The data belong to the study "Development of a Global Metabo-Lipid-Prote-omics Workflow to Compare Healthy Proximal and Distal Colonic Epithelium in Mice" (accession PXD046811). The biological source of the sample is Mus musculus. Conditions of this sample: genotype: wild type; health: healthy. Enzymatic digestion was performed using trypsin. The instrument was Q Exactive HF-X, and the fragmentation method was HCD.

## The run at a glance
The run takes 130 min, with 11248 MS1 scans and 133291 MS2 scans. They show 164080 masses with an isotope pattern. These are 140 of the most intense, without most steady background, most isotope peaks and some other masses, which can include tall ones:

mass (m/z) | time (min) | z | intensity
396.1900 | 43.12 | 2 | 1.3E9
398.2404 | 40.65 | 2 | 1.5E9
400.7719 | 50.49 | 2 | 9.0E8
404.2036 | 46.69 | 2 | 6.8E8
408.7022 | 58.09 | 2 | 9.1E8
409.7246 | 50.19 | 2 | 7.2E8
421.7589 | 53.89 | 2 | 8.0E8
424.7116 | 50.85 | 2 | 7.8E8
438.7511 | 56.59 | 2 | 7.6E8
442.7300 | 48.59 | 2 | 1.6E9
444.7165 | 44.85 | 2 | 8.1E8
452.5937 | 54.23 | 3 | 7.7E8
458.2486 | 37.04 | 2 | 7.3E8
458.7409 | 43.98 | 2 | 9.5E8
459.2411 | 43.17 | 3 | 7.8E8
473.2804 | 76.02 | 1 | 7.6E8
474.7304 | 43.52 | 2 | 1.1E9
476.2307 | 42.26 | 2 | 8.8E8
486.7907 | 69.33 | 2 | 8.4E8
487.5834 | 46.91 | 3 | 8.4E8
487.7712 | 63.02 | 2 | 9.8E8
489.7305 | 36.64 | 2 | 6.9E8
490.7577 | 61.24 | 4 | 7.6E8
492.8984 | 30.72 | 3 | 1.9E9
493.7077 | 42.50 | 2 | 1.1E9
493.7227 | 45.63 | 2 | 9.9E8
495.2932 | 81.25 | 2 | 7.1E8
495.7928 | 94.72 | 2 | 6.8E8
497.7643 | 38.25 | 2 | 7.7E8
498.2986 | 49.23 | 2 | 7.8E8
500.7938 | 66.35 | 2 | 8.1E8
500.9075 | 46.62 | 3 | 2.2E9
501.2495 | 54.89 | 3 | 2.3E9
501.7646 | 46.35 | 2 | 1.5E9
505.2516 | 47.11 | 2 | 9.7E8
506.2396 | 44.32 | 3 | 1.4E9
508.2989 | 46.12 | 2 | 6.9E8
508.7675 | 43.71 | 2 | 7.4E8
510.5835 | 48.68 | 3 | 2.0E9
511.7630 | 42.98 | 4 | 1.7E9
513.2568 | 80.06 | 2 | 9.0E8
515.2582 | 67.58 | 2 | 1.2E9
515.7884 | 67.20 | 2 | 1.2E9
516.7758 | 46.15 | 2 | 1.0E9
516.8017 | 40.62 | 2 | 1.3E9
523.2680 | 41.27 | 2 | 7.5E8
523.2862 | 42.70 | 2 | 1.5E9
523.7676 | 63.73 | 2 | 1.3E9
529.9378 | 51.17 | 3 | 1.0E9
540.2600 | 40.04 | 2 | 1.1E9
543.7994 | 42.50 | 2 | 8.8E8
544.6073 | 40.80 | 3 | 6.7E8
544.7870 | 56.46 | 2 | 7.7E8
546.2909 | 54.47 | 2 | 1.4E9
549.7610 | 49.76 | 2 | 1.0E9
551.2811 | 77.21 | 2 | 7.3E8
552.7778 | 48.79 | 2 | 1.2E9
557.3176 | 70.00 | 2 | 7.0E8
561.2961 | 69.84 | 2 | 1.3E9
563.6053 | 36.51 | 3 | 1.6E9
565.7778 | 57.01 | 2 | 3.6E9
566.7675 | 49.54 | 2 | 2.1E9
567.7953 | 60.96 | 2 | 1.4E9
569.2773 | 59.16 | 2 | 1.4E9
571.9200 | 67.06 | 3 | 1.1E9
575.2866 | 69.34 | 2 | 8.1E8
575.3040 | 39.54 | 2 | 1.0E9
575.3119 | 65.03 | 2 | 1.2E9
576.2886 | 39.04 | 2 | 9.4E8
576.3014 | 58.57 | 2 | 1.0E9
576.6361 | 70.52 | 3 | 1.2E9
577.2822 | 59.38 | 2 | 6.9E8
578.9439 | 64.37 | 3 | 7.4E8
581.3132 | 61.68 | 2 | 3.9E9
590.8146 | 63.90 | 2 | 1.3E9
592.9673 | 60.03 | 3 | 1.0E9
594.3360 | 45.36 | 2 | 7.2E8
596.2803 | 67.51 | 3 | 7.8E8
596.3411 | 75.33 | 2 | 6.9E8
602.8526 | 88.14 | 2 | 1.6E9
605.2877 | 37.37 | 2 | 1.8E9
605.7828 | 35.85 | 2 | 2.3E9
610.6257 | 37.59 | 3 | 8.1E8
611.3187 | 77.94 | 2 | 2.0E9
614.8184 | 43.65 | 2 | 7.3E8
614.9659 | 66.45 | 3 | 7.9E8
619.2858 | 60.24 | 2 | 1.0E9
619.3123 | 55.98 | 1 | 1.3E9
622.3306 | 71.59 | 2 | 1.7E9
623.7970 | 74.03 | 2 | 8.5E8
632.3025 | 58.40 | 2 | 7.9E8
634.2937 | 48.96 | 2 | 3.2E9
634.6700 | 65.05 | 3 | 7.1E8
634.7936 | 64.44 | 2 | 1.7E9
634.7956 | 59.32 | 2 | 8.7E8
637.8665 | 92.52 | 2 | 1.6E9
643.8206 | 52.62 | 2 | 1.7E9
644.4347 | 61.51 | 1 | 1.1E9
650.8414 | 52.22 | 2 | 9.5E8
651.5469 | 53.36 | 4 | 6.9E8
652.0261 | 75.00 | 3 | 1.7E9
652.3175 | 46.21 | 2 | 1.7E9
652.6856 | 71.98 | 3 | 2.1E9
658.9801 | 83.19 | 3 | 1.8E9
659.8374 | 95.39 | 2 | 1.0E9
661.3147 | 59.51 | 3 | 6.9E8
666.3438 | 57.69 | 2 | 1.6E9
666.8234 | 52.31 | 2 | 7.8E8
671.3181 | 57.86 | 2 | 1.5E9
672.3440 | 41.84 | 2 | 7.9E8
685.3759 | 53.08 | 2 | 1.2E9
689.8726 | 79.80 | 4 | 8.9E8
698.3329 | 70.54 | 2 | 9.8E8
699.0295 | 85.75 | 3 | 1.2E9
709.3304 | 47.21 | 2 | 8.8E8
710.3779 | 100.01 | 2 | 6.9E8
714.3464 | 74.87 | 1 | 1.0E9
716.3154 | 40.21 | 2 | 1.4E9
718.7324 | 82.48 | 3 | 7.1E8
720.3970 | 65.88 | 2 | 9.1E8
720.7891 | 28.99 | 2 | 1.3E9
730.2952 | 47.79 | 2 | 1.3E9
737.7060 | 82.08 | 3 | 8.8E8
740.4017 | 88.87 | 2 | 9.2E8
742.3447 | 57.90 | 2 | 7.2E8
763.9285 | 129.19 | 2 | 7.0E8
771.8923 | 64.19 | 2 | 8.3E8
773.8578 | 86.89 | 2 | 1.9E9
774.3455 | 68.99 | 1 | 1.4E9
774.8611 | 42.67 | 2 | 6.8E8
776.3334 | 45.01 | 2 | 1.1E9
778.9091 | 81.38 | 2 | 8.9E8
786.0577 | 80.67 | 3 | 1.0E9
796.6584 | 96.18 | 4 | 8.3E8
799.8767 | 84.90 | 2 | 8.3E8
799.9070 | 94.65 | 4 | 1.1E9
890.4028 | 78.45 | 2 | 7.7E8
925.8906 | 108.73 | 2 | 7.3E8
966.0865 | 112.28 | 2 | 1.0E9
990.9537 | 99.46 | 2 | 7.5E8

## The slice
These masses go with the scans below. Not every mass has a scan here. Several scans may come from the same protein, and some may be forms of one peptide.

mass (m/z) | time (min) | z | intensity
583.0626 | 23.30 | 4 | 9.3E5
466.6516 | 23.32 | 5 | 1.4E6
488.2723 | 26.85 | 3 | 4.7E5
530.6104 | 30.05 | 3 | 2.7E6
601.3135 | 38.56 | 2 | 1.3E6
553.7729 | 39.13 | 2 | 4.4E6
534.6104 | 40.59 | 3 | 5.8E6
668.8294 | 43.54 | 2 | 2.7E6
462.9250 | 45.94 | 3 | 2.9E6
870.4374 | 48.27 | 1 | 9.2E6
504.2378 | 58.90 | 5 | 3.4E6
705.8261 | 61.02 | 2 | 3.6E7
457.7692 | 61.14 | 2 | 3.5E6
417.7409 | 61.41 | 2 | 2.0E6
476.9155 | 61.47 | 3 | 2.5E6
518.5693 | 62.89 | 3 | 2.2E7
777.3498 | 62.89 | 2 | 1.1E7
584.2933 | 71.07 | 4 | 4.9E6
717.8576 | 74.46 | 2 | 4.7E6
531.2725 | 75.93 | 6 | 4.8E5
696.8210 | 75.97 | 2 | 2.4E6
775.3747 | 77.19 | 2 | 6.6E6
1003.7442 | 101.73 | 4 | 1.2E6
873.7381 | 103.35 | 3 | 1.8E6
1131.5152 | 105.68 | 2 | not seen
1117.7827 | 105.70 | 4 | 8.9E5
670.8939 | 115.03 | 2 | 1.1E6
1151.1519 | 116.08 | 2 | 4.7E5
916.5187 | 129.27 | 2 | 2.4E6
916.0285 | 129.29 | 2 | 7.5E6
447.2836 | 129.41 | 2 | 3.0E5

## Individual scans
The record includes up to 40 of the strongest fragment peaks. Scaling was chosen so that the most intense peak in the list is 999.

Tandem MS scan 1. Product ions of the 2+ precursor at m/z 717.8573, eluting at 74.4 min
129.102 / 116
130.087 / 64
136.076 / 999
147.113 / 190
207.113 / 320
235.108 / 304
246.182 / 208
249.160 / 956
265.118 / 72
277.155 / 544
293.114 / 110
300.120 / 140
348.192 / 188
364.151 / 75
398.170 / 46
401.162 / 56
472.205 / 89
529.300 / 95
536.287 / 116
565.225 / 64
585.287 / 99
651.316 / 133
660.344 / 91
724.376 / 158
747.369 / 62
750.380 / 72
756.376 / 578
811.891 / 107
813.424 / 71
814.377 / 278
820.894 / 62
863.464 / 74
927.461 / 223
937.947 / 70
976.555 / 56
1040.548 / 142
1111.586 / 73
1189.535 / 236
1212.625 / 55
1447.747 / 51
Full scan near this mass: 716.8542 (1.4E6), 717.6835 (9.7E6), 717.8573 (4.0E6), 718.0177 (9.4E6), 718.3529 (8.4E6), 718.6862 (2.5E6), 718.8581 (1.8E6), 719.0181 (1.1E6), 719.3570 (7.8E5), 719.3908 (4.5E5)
Fragment matches:
- y1 +K, 147.113
- y2 +V, 246.182
- y10++, 660.344
- b6, 813.424
- b9 +C(cam)TD, 1189.535
- y1-H2O, 129.102
- y1-NH3, 130.087
Peptide: DRLELWC(cam)TDVK
Estimated probability: 90%
Looks chimeric with: LYAYEPSDTALLYDNM(ox)KK (3+), giving b2 277.155, b3 348.192, y4 536.287, y5 651.316, y6 814.377, y7 927.461, y8 1040.548, y9 1111.586, y10 1212.625

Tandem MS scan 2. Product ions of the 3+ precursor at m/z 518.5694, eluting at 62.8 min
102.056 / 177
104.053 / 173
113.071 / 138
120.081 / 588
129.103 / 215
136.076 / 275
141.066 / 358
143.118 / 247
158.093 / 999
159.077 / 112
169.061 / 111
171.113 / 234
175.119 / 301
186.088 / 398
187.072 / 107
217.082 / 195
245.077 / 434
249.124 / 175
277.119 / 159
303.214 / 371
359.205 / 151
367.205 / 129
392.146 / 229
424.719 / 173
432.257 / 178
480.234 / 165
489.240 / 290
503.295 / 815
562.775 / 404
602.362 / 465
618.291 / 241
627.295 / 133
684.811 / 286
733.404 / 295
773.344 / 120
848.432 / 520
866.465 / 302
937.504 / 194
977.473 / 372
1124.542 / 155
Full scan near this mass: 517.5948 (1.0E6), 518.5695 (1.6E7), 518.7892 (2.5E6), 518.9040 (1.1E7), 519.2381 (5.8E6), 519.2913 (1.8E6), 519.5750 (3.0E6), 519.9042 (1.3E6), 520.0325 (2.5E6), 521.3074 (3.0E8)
Fragment matches:
- y1 +R, 175.119
- y2 +K, 303.214
- y3 +E, 432.257
- y4 +A, 503.295
- y5 +V, 602.362
- y6 +M, 733.404
- y6++, 367.205
- y7 +D, 848.432
- y7++, 424.719
- y8 +E, 977.473
- y8++, 489.240
- y9 +F, 1124.542
- y9++, 562.775
- y10++ +E, 627.295
- y11++ +D, 684.811
- b2 +NA, 186.088
- y8-H2O++, 480.234
- y10-H2O++, 618.291
- b2-NH3, 169.061
- a2, 158.093
- VA-CO internal, 143.118
- AD-CO internal, 159.077
- VA internal, 171.113
- AD internal, 187.072
- DE-CO internal, 217.082
- DE internal, 245.077
- EF-CO internal, 249.124
- EF internal, 277.119
- DEF internal, 392.146
- immonium E, 102.056
- immonium M, 104.053
- immonium F, 120.081
Peptide: NADEFEDMVAEKR
Estimated probability: 99%

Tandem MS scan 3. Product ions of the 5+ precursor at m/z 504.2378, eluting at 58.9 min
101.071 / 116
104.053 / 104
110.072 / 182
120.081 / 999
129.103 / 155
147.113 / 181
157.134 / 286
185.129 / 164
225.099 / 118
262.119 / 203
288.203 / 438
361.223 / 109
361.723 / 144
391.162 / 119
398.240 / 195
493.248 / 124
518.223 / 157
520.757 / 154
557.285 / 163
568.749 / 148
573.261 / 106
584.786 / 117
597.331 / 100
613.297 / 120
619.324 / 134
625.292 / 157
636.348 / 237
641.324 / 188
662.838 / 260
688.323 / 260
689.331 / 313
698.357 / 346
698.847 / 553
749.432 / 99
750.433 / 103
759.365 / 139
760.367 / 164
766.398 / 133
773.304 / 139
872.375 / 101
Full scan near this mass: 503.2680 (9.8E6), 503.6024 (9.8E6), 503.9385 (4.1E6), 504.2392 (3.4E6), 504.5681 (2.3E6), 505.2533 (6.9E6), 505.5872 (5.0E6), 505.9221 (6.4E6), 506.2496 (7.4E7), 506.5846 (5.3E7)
Fragment matches:
- y10++, 520.757
- y12++ +GA, 584.786
- y13++ +G, 613.297
- b10++, 493.248
- b11++ +C(cam), 573.261
- FGG internal, 262.119
- immonium Q, 101.071
- immonium H, 110.072
- immonium F, 120.081
Peptide: GHDPSAHVLAC(cam)FGGAGGQHAC(cam)AIAR
Estimated probability: 60%
Looks chimeric with: LASHLNLAMC(cam)HLK (3+), giving y1 147.113, b2 185.129, y4 557.285, b6 636.348, y5 688.323, b7 749.432, y6 759.365

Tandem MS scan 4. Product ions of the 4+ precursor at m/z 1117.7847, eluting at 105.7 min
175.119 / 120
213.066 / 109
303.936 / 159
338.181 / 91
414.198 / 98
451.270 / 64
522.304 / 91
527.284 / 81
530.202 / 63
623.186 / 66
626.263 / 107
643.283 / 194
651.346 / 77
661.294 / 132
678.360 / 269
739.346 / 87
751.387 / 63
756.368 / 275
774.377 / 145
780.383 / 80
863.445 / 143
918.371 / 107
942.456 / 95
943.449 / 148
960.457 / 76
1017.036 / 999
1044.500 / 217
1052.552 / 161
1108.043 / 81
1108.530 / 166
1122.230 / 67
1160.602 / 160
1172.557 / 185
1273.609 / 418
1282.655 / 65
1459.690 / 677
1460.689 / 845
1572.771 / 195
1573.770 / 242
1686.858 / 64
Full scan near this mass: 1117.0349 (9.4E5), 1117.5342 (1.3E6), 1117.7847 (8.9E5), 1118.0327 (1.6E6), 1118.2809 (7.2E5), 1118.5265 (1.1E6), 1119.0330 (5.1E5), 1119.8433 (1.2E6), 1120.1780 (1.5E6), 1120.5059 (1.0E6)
Fragment matches:
- y1 +R, 175.119
- y14++, 863.445
- y17++ +PPL, 1017.036
- y17+++, 678.360
- y18++ +A, 1052.552
- y20++ +SE, 1160.602
- y8-H2O, 1044.500
Peptide: EM(ox)DSC(cam)PVVGEFPSQNDINLSEAPPLPQPEVIHNMTEFKR
Estimated probability: 60%

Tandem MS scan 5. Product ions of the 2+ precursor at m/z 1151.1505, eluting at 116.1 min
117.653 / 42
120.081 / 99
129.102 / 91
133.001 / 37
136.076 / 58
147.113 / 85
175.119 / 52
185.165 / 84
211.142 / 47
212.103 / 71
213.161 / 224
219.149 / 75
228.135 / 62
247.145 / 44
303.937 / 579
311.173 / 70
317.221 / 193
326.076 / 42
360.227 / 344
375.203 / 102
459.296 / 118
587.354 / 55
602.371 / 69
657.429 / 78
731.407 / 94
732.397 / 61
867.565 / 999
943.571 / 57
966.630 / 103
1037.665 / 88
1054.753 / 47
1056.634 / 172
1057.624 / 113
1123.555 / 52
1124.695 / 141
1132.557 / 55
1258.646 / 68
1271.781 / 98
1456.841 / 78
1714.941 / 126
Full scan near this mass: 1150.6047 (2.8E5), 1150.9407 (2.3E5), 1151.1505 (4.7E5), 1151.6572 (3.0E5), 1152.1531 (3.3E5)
Fragment matches:
- y1 +K, 147.113
- y3 +GL, 317.221
- y6 +NLI, 657.429
- y8 +PL, 867.565
- y9 +V, 966.630
- y10 +A, 1037.665
- y11 +S, 1124.695
- y12 +F, 1271.781
- y14 +GQ, 1456.841
- y18, 1714.941
- b2 +VI, 213.161
- b3 +F, 360.227
- b4 +V, 459.296
- b5 +Q, 587.354
- y1-H2O, 129.102
- a2, 185.165
- PL internal, 211.142
- FV-CO internal, 219.149
- VQ internal, 228.135
- FV internal, 247.145
- FVQ internal, 375.203
- immonium F, 120.081
Peptide: VIFVQGGGSGQFSAVPLNLIGLK
Estimated probability: 99%

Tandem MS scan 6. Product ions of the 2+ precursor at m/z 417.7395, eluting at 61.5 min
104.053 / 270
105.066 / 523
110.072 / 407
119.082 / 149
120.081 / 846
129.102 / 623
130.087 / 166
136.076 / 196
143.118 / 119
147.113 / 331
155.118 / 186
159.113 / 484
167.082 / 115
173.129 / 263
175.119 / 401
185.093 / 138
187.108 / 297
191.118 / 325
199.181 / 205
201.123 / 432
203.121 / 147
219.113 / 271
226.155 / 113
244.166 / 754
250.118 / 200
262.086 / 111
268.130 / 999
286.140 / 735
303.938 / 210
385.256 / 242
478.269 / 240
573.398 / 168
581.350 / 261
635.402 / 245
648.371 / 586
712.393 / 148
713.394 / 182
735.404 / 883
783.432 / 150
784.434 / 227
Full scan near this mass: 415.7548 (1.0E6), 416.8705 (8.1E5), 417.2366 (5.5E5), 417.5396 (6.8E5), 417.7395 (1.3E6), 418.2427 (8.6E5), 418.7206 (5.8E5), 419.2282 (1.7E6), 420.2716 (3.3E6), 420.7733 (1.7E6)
Fragment matches:
- y1 +K, 147.113
- y2 +P, 244.166
- y4 +SF, 478.269
- y6 +GI, 648.371
- y7 +S, 735.404
- b2 +VS, 187.108
- y1-H2O, 129.102
- y1-NH3, 130.087
- y2-H2O, 226.155
- a2, 159.113
- immonium F, 120.081
Peptide: VSGISFPK
Estimated probability: 99%

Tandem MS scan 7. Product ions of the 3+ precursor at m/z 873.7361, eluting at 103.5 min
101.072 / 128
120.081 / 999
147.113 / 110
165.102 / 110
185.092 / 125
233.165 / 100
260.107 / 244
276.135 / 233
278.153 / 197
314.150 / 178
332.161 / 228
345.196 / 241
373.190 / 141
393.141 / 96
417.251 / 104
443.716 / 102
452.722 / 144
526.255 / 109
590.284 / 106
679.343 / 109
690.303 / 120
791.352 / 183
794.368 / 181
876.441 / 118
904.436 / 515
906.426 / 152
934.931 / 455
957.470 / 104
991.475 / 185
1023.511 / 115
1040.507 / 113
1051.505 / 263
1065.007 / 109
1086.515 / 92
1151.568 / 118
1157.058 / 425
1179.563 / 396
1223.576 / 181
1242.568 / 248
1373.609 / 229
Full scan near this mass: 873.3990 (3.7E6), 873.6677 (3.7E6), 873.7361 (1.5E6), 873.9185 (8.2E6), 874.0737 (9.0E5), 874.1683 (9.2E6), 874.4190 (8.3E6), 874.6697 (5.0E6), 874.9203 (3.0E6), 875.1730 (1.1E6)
Fragment matches: none
Peptide: no reliable match

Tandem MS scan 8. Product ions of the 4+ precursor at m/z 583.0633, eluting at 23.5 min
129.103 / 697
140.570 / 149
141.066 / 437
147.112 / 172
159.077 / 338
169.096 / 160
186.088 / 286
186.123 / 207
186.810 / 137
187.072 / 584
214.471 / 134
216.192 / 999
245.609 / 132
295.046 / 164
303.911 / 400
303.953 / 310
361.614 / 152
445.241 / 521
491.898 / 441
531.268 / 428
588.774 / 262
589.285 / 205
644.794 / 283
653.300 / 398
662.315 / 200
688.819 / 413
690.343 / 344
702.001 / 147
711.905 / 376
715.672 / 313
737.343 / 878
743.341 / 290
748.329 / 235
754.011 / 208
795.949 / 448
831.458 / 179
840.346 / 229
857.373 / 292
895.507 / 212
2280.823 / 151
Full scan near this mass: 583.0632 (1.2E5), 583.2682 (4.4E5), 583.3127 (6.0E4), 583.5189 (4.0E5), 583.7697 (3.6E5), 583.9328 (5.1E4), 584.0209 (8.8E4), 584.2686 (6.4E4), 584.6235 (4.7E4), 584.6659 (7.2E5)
Fragment matches:
- y1 +K, 147.112
- y12++, 711.905
- y14++ +PA, 795.949
- y15++ +A, 831.458
- y17++ +GA, 895.507
- b2 +GQ, 186.088
- y1-H2O, 129.103
Peptide: GQAGPEGAAPAPEEDKKPKPARK
Estimated probability: 90%

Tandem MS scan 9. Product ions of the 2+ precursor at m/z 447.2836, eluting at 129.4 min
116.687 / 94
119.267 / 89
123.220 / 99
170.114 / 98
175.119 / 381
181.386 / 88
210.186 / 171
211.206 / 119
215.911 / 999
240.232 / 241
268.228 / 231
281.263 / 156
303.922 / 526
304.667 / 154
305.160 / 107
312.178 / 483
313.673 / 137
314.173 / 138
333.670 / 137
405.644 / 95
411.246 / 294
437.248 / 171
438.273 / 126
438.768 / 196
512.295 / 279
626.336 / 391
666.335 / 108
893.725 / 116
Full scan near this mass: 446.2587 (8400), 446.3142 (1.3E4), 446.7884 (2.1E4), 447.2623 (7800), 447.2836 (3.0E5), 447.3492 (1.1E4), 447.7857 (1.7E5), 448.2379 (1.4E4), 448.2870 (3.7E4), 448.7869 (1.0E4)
Fragment matches: none
Peptide: no reliable match

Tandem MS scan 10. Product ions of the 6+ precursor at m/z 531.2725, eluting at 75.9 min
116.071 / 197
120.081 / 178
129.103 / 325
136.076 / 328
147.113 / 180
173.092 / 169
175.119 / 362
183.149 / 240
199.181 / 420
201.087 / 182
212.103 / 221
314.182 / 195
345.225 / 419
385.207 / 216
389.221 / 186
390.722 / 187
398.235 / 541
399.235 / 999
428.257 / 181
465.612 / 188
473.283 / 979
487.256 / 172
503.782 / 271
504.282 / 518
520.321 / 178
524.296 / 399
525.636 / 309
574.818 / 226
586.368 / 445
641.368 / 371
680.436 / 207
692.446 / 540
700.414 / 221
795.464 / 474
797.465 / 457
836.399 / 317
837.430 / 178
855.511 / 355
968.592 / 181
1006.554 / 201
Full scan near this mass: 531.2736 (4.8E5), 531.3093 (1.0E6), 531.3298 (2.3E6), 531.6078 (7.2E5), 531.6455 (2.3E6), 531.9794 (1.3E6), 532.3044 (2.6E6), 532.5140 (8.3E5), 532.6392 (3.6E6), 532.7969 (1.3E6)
Fragment matches: none
Peptide: unassigned

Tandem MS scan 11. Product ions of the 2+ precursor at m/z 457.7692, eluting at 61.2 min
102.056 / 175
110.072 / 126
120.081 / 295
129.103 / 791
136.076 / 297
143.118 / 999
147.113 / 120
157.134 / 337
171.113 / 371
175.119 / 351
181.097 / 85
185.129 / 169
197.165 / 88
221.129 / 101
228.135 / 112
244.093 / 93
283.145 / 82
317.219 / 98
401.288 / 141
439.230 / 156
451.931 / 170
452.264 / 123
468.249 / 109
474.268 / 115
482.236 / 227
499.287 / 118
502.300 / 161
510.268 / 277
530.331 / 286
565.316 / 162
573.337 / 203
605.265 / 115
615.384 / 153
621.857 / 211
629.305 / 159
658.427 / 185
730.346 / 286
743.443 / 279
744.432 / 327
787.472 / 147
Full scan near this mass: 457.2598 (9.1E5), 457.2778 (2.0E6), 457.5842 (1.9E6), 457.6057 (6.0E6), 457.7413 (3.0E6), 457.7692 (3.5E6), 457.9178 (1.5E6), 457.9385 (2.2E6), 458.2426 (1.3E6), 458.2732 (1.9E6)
Fragment matches:
- y1 +K, 147.113
- y3 +GI, 317.219
- y5 +AN, 502.300
- y6 +L, 615.384
- y7 +E, 744.432
- b2 +GL, 171.113
- y1-H2O, 129.103
- a2, 143.118
- immonium E, 102.056
Peptide: GLELANGIK
Estimated probability: 99%

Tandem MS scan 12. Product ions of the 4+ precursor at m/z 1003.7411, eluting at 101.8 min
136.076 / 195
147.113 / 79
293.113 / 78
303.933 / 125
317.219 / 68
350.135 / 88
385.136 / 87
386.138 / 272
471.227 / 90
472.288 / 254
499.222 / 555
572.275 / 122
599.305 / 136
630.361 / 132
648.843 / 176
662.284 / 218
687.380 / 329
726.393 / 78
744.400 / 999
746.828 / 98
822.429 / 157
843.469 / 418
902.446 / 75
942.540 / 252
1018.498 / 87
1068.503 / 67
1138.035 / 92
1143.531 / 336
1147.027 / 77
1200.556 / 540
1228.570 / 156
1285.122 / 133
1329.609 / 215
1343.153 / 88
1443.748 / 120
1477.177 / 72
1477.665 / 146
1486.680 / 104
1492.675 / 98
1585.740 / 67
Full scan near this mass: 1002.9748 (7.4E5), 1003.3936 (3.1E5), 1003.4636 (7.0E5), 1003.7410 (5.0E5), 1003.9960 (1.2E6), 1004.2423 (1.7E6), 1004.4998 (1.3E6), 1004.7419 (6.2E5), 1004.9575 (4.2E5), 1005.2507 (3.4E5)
Fragment matches:
- y4, 472.288
- y6 +GT, 630.361
- y7 +G, 687.380
- y8 +G, 744.400
- y9 +V, 843.469
- y10 +V, 942.540
- y15, 1443.748
- b11++, 599.305
- b12++ +V, 648.843
- b15++ +SFL, 822.429
- b16++ +C(cam), 902.446
- b21++, 1147.027
- b22++ +Y, 1228.570
- b23++ +I, 1285.122
- y8-H2O, 726.393
- b21-H2O++, 1138.035
- b27-H2O++, 1477.177
- b27-NH3++, 1477.665
- immonium Y, 136.076
Peptide: RLGKPEDC(cam)AGIVSFLC(cam)SEDASYIN(deam)GETVVVGGGTPSRL
Estimated probability: 85%

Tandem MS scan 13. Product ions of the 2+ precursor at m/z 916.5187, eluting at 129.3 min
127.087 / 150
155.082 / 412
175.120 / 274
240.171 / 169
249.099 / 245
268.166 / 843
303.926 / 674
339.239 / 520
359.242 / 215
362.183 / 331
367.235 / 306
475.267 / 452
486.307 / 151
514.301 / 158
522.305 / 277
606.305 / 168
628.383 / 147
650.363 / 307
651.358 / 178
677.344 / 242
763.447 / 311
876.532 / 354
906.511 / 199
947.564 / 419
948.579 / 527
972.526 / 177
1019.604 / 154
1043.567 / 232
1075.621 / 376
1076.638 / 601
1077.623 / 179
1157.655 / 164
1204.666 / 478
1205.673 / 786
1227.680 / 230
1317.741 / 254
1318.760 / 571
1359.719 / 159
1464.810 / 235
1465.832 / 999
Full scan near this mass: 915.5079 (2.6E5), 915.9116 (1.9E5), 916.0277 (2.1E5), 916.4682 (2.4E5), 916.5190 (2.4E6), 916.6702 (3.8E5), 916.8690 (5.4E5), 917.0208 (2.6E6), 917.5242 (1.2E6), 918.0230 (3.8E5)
Fragment matches:
- y1 +R, 175.120
- y3 +AL, 359.242
- y4 +Y, 522.305
- y5 +Q, 650.363
- y6 +I, 763.447
- y7 +L, 876.532
- y8 +A, 947.564
- y9 +Q, 1075.621
- y10 +E, 1204.666
- y11 +L, 1317.741
- y12 +F, 1464.810
- b2 +GP, 155.082
- b3 +L, 268.166
- b4 +V, 367.235
- b5 +F, 514.301
- a2, 127.087
- a3, 240.171
- a4, 339.239
- a5, 486.307
- y10 isotope, 1205.673
Peptide: GPLVFLEQALIQYALR via the M+1 peak
Estimated probability: 20%
Alternatives: GPLVFLEQ(deam)ALIQYALR, 5%

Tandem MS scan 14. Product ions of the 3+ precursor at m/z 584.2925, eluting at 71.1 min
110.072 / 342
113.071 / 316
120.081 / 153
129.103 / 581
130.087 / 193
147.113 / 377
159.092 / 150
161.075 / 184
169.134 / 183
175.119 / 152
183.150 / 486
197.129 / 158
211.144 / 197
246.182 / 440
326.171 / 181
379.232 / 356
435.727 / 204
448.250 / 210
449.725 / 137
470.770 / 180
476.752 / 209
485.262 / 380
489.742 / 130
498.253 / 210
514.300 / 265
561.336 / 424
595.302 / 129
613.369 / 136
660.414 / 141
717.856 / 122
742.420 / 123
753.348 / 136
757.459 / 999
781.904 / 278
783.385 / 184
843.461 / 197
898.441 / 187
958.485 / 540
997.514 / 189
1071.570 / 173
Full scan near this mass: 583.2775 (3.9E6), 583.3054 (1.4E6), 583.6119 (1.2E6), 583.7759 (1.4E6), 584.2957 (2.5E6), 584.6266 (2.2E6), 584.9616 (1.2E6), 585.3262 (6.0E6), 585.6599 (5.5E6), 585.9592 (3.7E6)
Fragment matches:
- y1 +K, 147.113
- y2 +V, 246.182
- y11++, 717.856
- y12++ +K, 781.904
- b12++, 753.348
- y1-H2O, 129.103
- y1-NH3, 130.087
- a2, 161.075
- immonium W, 159.092
Peptide: GMKDRLELWC(cam)TDVK
Estimated probability: 90%

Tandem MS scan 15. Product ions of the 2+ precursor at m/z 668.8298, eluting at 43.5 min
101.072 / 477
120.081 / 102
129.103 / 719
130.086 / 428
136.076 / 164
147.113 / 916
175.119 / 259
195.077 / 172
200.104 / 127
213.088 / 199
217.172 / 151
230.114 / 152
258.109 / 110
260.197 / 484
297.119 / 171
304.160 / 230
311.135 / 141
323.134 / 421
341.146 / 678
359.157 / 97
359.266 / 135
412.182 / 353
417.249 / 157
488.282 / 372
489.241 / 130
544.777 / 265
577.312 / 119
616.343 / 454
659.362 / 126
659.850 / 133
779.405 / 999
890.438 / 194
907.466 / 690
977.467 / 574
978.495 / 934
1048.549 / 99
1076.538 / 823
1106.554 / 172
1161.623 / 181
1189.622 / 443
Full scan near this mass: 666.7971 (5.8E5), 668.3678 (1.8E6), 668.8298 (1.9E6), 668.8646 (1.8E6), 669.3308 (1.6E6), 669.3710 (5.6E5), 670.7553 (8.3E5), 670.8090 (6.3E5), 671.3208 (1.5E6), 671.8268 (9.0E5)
Fragment matches:
- y1 +R, 175.119
- y2 +E, 304.160
- y3 +L, 417.249
- y4 +A, 488.282
- y5 +Q, 616.343
- y6 +Y, 779.405
- y7 +Q, 907.466
- y8 +A, 978.495
- y9 +Q, 1106.554
- b3 +ETQ, 359.157
- y7-NH3, 890.438
- y9-H2O++, 544.777
- b2-H2O, 213.088
- b3-H2O, 341.146
- b4-H2O, 412.182
- QA internal, 200.104
- TQ internal, 230.114
- immonium Q, 101.072
- immonium Y, 136.076
Peptide: ETQAQYQALER
Estimated probability: 99%

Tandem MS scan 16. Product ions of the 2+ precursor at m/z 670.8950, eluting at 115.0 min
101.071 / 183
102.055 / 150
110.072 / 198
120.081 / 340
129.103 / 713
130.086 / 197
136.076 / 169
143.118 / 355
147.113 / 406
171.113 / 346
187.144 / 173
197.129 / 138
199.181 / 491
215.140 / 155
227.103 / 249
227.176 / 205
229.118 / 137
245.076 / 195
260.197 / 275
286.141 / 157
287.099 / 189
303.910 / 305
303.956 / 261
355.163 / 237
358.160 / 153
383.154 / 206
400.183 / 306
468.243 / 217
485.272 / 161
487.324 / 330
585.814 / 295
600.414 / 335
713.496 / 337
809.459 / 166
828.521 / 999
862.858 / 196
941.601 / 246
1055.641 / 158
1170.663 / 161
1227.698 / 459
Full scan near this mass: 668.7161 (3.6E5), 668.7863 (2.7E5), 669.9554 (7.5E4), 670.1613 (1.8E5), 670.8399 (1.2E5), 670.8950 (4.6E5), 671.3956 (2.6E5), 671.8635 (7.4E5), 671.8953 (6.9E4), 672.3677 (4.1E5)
Fragment matches:
- y1 +K, 147.113
- y2 +L, 260.197
- y4 +NL, 487.324
- y5 +L, 600.414
- y6 +I, 713.496
- y7 +D, 828.521
- y8 +L, 941.601
- y9 +N, 1055.641
- y11 +GD, 1227.698
- b2 +IG, 171.113
- b3 +D, 286.141
- b4 +N, 400.183
- y1-H2O, 129.103
- y1-NH3, 130.086
- b4-NH3, 383.154
- a2, 143.118
- IL-CO internal, 199.181
- IL internal, 227.176
- LD internal, 229.118
- GDN internal, 287.099
Peptide: IGDNLDILNLLK
Estimated probability: 99%

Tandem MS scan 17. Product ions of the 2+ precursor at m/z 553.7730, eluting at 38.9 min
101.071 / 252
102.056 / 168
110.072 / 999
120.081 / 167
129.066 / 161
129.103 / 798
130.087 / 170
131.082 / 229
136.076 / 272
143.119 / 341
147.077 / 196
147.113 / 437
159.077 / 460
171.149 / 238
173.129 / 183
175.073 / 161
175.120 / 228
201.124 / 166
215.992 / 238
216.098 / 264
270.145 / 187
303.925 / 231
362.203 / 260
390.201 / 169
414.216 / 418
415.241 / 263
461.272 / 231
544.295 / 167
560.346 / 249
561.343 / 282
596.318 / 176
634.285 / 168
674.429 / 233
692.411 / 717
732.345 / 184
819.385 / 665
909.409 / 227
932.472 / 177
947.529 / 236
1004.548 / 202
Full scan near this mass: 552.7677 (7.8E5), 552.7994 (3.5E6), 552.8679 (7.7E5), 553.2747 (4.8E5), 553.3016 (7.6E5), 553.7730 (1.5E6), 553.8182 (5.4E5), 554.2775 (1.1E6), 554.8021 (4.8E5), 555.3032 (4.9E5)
Fragment matches:
- y1 +K, 147.113
- y3 +NE, 390.201
- y6 +NDI, 732.345
- y7 +S, 819.385
- y8 +L, 932.472
- b2 +SS, 175.073
- y1-H2O, 129.103
- y1-NH3, 130.087
- b3-H2O, 270.145
- a2, 147.077
- immonium E, 102.056
Peptide: SSLSNDINEK
Estimated probability: 99%
Looks chimeric with: TGGSEIVVTNK (2+), giving b2 159.077, b3 216.098, y3 362.203, y4 461.272, y5 560.346

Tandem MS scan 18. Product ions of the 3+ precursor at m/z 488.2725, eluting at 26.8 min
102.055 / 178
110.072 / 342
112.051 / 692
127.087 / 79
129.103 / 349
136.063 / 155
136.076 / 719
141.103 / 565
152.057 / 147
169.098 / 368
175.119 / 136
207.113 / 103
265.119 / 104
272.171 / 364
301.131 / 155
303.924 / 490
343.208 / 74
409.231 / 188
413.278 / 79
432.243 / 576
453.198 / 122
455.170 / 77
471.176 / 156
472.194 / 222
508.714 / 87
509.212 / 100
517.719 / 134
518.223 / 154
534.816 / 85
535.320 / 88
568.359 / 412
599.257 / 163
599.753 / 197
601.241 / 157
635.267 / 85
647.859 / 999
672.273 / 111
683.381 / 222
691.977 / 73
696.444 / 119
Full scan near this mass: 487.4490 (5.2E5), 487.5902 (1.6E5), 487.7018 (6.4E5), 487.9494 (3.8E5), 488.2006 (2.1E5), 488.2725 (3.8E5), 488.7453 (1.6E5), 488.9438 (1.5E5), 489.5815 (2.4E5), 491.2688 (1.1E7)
Fragment matches:
- y1 +R, 175.119
- y3 +PA, 343.208
- y5 +PK, 568.359
- y6 +K, 696.444
- y9++ +EDK, 534.816
- y11++ +PE, 647.859
- y11+++, 432.243
- y12++ +A, 683.381
- b2 +PA, 169.098
- a2, 141.103
- PEED internal, 471.176
- immonium E, 102.055
- y9++ isotope, 535.320
Peptide: PAPEEDKKPKPAR
Estimated probability: 99%

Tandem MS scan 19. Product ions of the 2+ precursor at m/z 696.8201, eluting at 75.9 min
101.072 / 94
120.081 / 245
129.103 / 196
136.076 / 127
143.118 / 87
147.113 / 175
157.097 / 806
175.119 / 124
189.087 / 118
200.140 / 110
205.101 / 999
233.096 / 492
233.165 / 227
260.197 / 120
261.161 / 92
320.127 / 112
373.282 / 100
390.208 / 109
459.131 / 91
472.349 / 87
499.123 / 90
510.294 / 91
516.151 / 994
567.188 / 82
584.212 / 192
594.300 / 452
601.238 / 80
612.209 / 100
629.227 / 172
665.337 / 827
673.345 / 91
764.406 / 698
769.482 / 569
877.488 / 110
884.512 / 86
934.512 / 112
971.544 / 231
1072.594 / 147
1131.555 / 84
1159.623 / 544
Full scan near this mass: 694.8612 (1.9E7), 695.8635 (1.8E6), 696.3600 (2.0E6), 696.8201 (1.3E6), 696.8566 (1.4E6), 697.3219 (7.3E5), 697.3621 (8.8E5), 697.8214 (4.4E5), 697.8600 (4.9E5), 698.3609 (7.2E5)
Fragment matches:
- y1 +R, 175.119
- y3 +QS, 390.208
- y5 +GF, 594.300
- y6 +A, 665.337
- y7 +V, 764.406
- y8 +L, 877.488
- y9 +G, 934.512
- b4, 459.131
- b5 +G, 516.151
- b5-NH3, 499.123
- b6-NH3, 612.209
- immonium Q, 101.072
- immonium F, 120.081
Peptide: C(cam)SN(-nh3)NGLVAGFQSR
Estimated probability: 35%
Alternatives: C(cam)SNN(-nh3)GLVAGFQSR, 35%

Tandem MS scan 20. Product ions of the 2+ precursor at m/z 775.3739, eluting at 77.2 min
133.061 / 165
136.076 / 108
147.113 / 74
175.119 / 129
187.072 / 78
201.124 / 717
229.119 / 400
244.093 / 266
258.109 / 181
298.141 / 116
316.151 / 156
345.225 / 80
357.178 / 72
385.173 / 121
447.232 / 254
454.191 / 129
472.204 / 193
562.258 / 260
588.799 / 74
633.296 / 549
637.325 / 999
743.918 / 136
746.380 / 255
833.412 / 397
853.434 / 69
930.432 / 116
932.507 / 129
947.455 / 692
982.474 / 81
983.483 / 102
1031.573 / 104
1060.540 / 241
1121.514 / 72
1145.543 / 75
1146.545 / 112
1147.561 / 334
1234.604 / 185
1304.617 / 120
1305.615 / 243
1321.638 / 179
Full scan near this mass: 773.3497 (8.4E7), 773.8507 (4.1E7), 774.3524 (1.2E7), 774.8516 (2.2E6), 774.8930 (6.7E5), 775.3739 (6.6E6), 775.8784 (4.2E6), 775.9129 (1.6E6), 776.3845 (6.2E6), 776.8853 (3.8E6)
Fragment matches:
- y1 +R, 175.119
- y4 +SNA, 447.232
- y5 +D, 562.258
- y6 +A, 633.296
- y7 +L, 746.380
- y8 +S, 833.412
- y9 +N, 947.455
- y10 +L, 1060.540
- y12 +SS, 1234.604
- y13 +S, 1321.638
- b2 +DI, 229.119
- b3 +S, 316.151
- y9-NH3, 930.432
- b3-H2O, 298.141
- b4-H2O, 385.173
- b5-H2O, 472.204
- a2, 201.124
- AD internal, 187.072
Peptide: DISSSLNSLADSNAR
Estimated probability: 99%

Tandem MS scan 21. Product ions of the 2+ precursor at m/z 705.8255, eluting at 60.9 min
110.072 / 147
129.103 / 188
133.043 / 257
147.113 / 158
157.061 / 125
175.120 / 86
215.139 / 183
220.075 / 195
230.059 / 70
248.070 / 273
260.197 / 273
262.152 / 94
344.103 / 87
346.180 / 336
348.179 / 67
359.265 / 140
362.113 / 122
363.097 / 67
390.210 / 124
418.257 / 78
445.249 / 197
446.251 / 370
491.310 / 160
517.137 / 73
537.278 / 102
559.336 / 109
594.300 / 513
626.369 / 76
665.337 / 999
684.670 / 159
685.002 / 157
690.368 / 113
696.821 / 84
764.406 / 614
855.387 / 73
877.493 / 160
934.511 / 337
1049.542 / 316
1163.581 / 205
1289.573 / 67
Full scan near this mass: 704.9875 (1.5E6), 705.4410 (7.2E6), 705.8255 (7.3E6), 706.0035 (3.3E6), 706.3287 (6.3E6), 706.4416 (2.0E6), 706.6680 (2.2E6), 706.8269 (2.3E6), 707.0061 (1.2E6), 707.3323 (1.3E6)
Fragment matches:
- y1 +R, 175.120
- y2 +S, 262.152
- y3 +Q, 390.210
- y4 +F, 537.278
- y5 +G, 594.300
- y6 +A, 665.337
- y7 +V, 764.406
- y8 +L, 877.493
- y9 +G, 934.511
- y10 +N(deam), 1049.542
- y11 +N, 1163.581
- b2 +C(cam)S, 248.070
- b3 +N, 362.113
- b2-H2O, 230.059
- b3-H2O, 344.103
- b5-NH3, 517.137
- a1, 133.043
- a2, 220.075
- precursor-H2O++, 696.821
Peptide: C(cam)SNN(deam)GLVAGFQSR
Estimated probability: 99%

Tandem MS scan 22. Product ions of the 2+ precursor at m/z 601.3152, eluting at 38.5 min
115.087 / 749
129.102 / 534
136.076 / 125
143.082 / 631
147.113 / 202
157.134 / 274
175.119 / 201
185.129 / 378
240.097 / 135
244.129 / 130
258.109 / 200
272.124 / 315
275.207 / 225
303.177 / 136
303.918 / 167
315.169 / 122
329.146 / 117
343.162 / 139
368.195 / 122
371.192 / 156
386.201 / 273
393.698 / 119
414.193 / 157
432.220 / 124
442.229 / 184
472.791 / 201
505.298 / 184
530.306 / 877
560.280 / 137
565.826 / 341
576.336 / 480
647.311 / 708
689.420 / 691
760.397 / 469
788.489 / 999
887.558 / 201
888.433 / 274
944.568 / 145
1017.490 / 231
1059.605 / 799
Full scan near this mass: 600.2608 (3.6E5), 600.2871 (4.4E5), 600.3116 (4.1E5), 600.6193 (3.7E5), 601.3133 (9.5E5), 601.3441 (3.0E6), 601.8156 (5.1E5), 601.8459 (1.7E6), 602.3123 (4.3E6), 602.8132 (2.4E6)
Fragment matches:
- y1 +R, 175.119
- y3 +QE, 432.220
- y4 +Q, 560.280
- y5 +S, 647.311
- y6 +L, 760.397
- y8 +EQ, 1017.490
- b2 +LA, 185.129
- b4 +EQ, 442.229
- a2, 157.134
- AEQ internal, 329.146
- EQL internal, 371.192
Peptide: LAEQLSQQER
Estimated probability: 99%

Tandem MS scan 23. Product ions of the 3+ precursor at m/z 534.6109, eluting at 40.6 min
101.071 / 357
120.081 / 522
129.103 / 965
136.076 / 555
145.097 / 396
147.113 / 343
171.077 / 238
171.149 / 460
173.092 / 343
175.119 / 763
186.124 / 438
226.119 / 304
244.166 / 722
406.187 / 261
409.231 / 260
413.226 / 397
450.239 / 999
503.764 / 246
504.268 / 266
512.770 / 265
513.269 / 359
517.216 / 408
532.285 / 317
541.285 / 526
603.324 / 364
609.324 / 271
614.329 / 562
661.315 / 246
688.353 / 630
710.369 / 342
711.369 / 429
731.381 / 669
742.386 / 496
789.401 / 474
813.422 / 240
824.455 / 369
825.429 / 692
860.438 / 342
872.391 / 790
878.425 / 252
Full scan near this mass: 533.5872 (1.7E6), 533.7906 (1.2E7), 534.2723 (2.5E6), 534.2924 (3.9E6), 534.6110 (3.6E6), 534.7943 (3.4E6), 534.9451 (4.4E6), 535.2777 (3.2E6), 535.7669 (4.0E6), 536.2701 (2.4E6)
Fragment matches:
- y1 +R, 175.119
- y3 +TH, 413.226
- y4 +Q, 541.285
- y5 +F, 688.353
- y6 +T, 789.401
- y7 +A, 860.438
- b6, 614.329
- b7 +Q, 742.386
- b8 +A, 813.422
- immonium Q, 101.071
- immonium F, 120.081
Peptide: GRLESAQATFQTHR
Estimated probability: 99%

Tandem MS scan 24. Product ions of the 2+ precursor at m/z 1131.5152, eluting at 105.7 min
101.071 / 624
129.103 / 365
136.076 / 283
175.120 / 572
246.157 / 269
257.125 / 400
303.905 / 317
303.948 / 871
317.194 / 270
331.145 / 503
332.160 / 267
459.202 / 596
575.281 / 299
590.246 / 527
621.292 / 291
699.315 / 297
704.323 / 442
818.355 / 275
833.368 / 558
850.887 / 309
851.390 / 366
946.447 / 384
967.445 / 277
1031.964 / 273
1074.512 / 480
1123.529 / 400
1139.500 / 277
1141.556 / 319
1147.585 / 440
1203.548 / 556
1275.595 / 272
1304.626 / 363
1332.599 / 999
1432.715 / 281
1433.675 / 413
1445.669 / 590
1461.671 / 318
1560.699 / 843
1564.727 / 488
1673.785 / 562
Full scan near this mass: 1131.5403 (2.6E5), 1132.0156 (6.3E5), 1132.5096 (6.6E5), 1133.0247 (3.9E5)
Fragment matches:
- y1 +R, 175.120
- y13++, 850.887
- b6, 699.315
- y9-NH3, 1123.529
- immonium Y, 136.076
- y13++ isotope, 851.390
Peptide: SIETMHMEYFEEAVNYLR
Estimated probability: 60%
Alternatives: M(ox)WGLAEFHC(cam)PKC(cam)RHNFR, 15%

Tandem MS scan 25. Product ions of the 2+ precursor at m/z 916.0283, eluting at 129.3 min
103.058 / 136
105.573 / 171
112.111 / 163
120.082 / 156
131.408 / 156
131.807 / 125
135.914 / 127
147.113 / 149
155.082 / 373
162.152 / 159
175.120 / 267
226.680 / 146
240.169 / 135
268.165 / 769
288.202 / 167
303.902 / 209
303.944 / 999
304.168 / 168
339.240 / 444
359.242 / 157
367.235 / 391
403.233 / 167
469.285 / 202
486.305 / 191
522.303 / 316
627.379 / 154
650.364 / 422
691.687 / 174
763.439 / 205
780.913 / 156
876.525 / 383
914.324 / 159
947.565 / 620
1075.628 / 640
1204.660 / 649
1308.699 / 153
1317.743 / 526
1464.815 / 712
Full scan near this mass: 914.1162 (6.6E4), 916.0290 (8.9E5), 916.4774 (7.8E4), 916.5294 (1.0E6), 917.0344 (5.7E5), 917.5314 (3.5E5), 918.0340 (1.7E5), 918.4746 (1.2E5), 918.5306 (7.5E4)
Fragment matches:
- y1 +R, 175.120
- y2 +L, 288.202
- y3 +A, 359.242
- y4 +Y, 522.303
- y5 +Q, 650.364
- y6 +I, 763.439
- y7 +L, 876.525
- y8 +A, 947.565
- y9 +Q, 1075.628
- y10 +E, 1204.660
- y11 +L, 1317.743
- y12 +F, 1464.815
- b2 +GP, 155.082
- b3 +L, 268.165
- b4 +V, 367.235
- b6 +FL, 627.379
- a3, 240.169
- a4, 339.240
- immonium F, 120.082
Peptide: GPLVFLEQALIQYALR
Estimated probability: 99%

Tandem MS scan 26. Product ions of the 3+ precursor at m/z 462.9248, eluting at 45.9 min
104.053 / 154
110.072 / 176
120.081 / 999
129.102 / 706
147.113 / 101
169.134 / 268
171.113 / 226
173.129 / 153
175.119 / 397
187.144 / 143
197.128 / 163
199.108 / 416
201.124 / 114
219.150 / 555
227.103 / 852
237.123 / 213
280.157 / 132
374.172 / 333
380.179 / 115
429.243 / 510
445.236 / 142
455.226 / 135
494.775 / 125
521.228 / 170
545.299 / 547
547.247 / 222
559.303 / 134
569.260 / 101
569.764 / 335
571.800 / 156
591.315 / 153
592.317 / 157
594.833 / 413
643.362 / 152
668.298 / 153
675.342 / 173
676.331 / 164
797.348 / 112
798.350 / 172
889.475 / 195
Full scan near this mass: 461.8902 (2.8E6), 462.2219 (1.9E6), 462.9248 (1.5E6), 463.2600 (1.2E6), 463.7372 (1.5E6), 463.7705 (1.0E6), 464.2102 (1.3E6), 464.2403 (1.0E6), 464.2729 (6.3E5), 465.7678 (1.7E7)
Fragment matches:
- y1 +R, 175.119
- y4 +ENE, 547.247
- y5 +K, 675.342
- y7 +TL, 889.475
- y8++ +V, 494.775
- y9++ +T, 545.299
- y10++ +V, 594.833
- y11++ +P, 643.362
- y11+++, 429.243
- b2 +TP, 199.108
- a2, 171.113
Peptide: TPVTVTLKENER
Estimated probability: 99%

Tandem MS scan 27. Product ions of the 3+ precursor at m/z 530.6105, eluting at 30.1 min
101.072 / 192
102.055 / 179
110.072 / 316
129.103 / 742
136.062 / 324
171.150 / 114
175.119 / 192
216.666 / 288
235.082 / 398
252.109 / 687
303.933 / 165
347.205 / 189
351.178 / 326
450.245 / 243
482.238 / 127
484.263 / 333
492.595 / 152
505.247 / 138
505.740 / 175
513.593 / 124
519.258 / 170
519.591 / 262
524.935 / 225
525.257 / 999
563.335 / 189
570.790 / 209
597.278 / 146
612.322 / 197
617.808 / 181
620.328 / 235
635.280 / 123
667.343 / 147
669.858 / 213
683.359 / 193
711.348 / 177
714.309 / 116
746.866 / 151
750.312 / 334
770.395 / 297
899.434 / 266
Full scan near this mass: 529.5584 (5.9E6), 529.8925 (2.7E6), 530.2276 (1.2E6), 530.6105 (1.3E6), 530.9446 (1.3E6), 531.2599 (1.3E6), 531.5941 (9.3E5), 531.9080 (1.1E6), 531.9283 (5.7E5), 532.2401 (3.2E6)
Fragment matches:
- y1 +R, 175.119
- y3 +AT, 347.205
- y4 +H, 484.263
- y5 +Q, 612.322
- y6 +A, 683.359
- y7 +S, 770.395
- y8 +E, 899.434
- y10++ +LQ, 570.790
- y11++ +V, 620.328
- y12++ +V, 669.858
- y13+++ +H, 492.595
- b2 +NH, 252.109
- b3 +V, 351.178
- b4 +V, 450.245
- b5 +L, 563.335
- y9-H2O++, 505.247
- y9-NH3++, 505.740
- b2-NH3, 235.082
- precursor-NH3+++, 524.935
- immonium Q, 101.072
- immonium E, 102.055
- immonium H, 110.072
Peptide: NHVVLQESAQHATR
Estimated probability: 99%

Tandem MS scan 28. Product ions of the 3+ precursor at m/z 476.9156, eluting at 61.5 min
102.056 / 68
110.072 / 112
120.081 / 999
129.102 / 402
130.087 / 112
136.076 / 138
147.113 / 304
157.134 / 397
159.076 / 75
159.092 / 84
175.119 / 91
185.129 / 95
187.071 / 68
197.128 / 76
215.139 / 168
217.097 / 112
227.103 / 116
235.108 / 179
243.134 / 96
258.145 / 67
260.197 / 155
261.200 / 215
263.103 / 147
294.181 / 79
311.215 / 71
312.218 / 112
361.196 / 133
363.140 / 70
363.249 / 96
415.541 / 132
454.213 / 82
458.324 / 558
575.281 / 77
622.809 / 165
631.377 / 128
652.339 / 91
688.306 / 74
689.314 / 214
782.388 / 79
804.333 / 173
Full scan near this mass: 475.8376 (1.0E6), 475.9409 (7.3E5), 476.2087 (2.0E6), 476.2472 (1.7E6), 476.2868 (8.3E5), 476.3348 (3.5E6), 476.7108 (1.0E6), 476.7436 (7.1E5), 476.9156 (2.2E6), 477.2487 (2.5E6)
Fragment matches:
- y1 +K, 147.113
- y6, 782.388
- y10++, 622.809
- y10+++, 415.541
- b2 +AL, 185.129
- y1-H2O, 129.102
- y1-NH3, 130.087
- y2-NH3, 258.145
- a2, 157.134
- immonium E, 102.056
- immonium H, 110.072
- immonium Y, 136.076
Peptide: ALPEVHYC(cam)LAQK
Estimated probability: 90%

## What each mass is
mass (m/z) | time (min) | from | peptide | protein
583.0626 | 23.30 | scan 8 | GQAGPEGAAPAPEEDKKPKPARK | Hyou1
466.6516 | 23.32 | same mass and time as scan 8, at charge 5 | GQAGPEGAAPAPEEDKKPKPARK | Hyou1
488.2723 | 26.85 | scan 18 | PAPEEDKKPKPAR | Hyou1
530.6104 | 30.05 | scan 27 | NHVVLQESAQHATR | Cwf19l1
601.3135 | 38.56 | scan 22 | LAEQLSQQER | Mmrn1
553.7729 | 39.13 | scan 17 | SSLSNDINEK | Uaca
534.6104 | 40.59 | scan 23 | GRLESAQATFQTHR | Arfip2
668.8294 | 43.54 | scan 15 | ETQAQYQALER | Ppp1r9b
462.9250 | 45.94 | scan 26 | TPVTVTLKENER | Hyou1
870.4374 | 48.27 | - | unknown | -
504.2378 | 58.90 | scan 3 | GHDPSAHVLAC(cam)FGGAGGQHAC(cam)AIAR (uncertain) | Oplah, if the peptide is right
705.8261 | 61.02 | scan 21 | C(cam)SNN(deam)GLVAGFQSR | Dpt
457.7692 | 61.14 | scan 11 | GLELANGIK | Ide
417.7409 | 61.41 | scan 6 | VSGISFPK | Tars2
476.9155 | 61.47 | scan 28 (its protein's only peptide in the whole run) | ALPEVHYC(cam)LAQK | Galt (rests on one peptide)
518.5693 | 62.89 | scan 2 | NADEFEDMVAEKR | Rpl10
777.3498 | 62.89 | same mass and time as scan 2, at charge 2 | NADEFEDMVAEKR | Rpl10
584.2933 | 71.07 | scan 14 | GMKDRLELWC(cam)TDVK | Psmd13
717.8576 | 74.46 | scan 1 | DRLELWC(cam)TDVK | Psmd13
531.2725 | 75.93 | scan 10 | unknown | -
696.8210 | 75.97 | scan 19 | C(cam)SN(-nh3)NGLVAGFQSR (only a guess) | Dpt, if the peptide is right
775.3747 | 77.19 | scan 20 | DISSSLNSLADSNAR | Mta2
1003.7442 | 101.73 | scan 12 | RLGKPEDC(cam)AGIVSFLC(cam)SEDASYIN(deam)GETVVVGGGTPSRL | Dhrs4
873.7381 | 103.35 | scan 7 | unknown | -
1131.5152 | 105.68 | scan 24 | SIETMHMEYFEEAVNYLR (uncertain) | Acot2, if the peptide is right
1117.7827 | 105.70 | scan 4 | EM(ox)DSC(cam)PVVGEFPSQNDINLSEAPPLPQPEVIHNMTEFKR (uncertain) | Ide, if the peptide is right
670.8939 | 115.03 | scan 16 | IGDNLDILNLLK | Uaca
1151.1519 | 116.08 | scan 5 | VIFVQGGGSGQFSAVPLNLIGLK | Psat1
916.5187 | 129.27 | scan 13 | GPLVFLEQALIQYALR via the M+1 peak (only a guess) | Sars1, if the peptide is right
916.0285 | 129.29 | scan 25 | GPLVFLEQALIQYALR | Sars1
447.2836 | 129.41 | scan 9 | unknown | -

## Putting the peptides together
- Scans 1 and 14: 2 peptides of 26S proteasome non-ATPase regulatory subunit 13 (Psmd13, Q9WVJ2). These scans cover residues 348-361 of its 376 residues.
- Scans 8, 18 and 26: 3 peptides of Hypoxia up-regulated protein 1 (Hyou1, Q9JKR6). These scans cover residues 68-79 and 670-692 of its 999 residues.
- Scans 16 and 17: 2 peptides of Uveal autoantigen with coiled-coil domains and ankyrin repeats (Uaca, Q8CGB3). These scans cover residues 244-255 and 642-651 of its 1411 residues.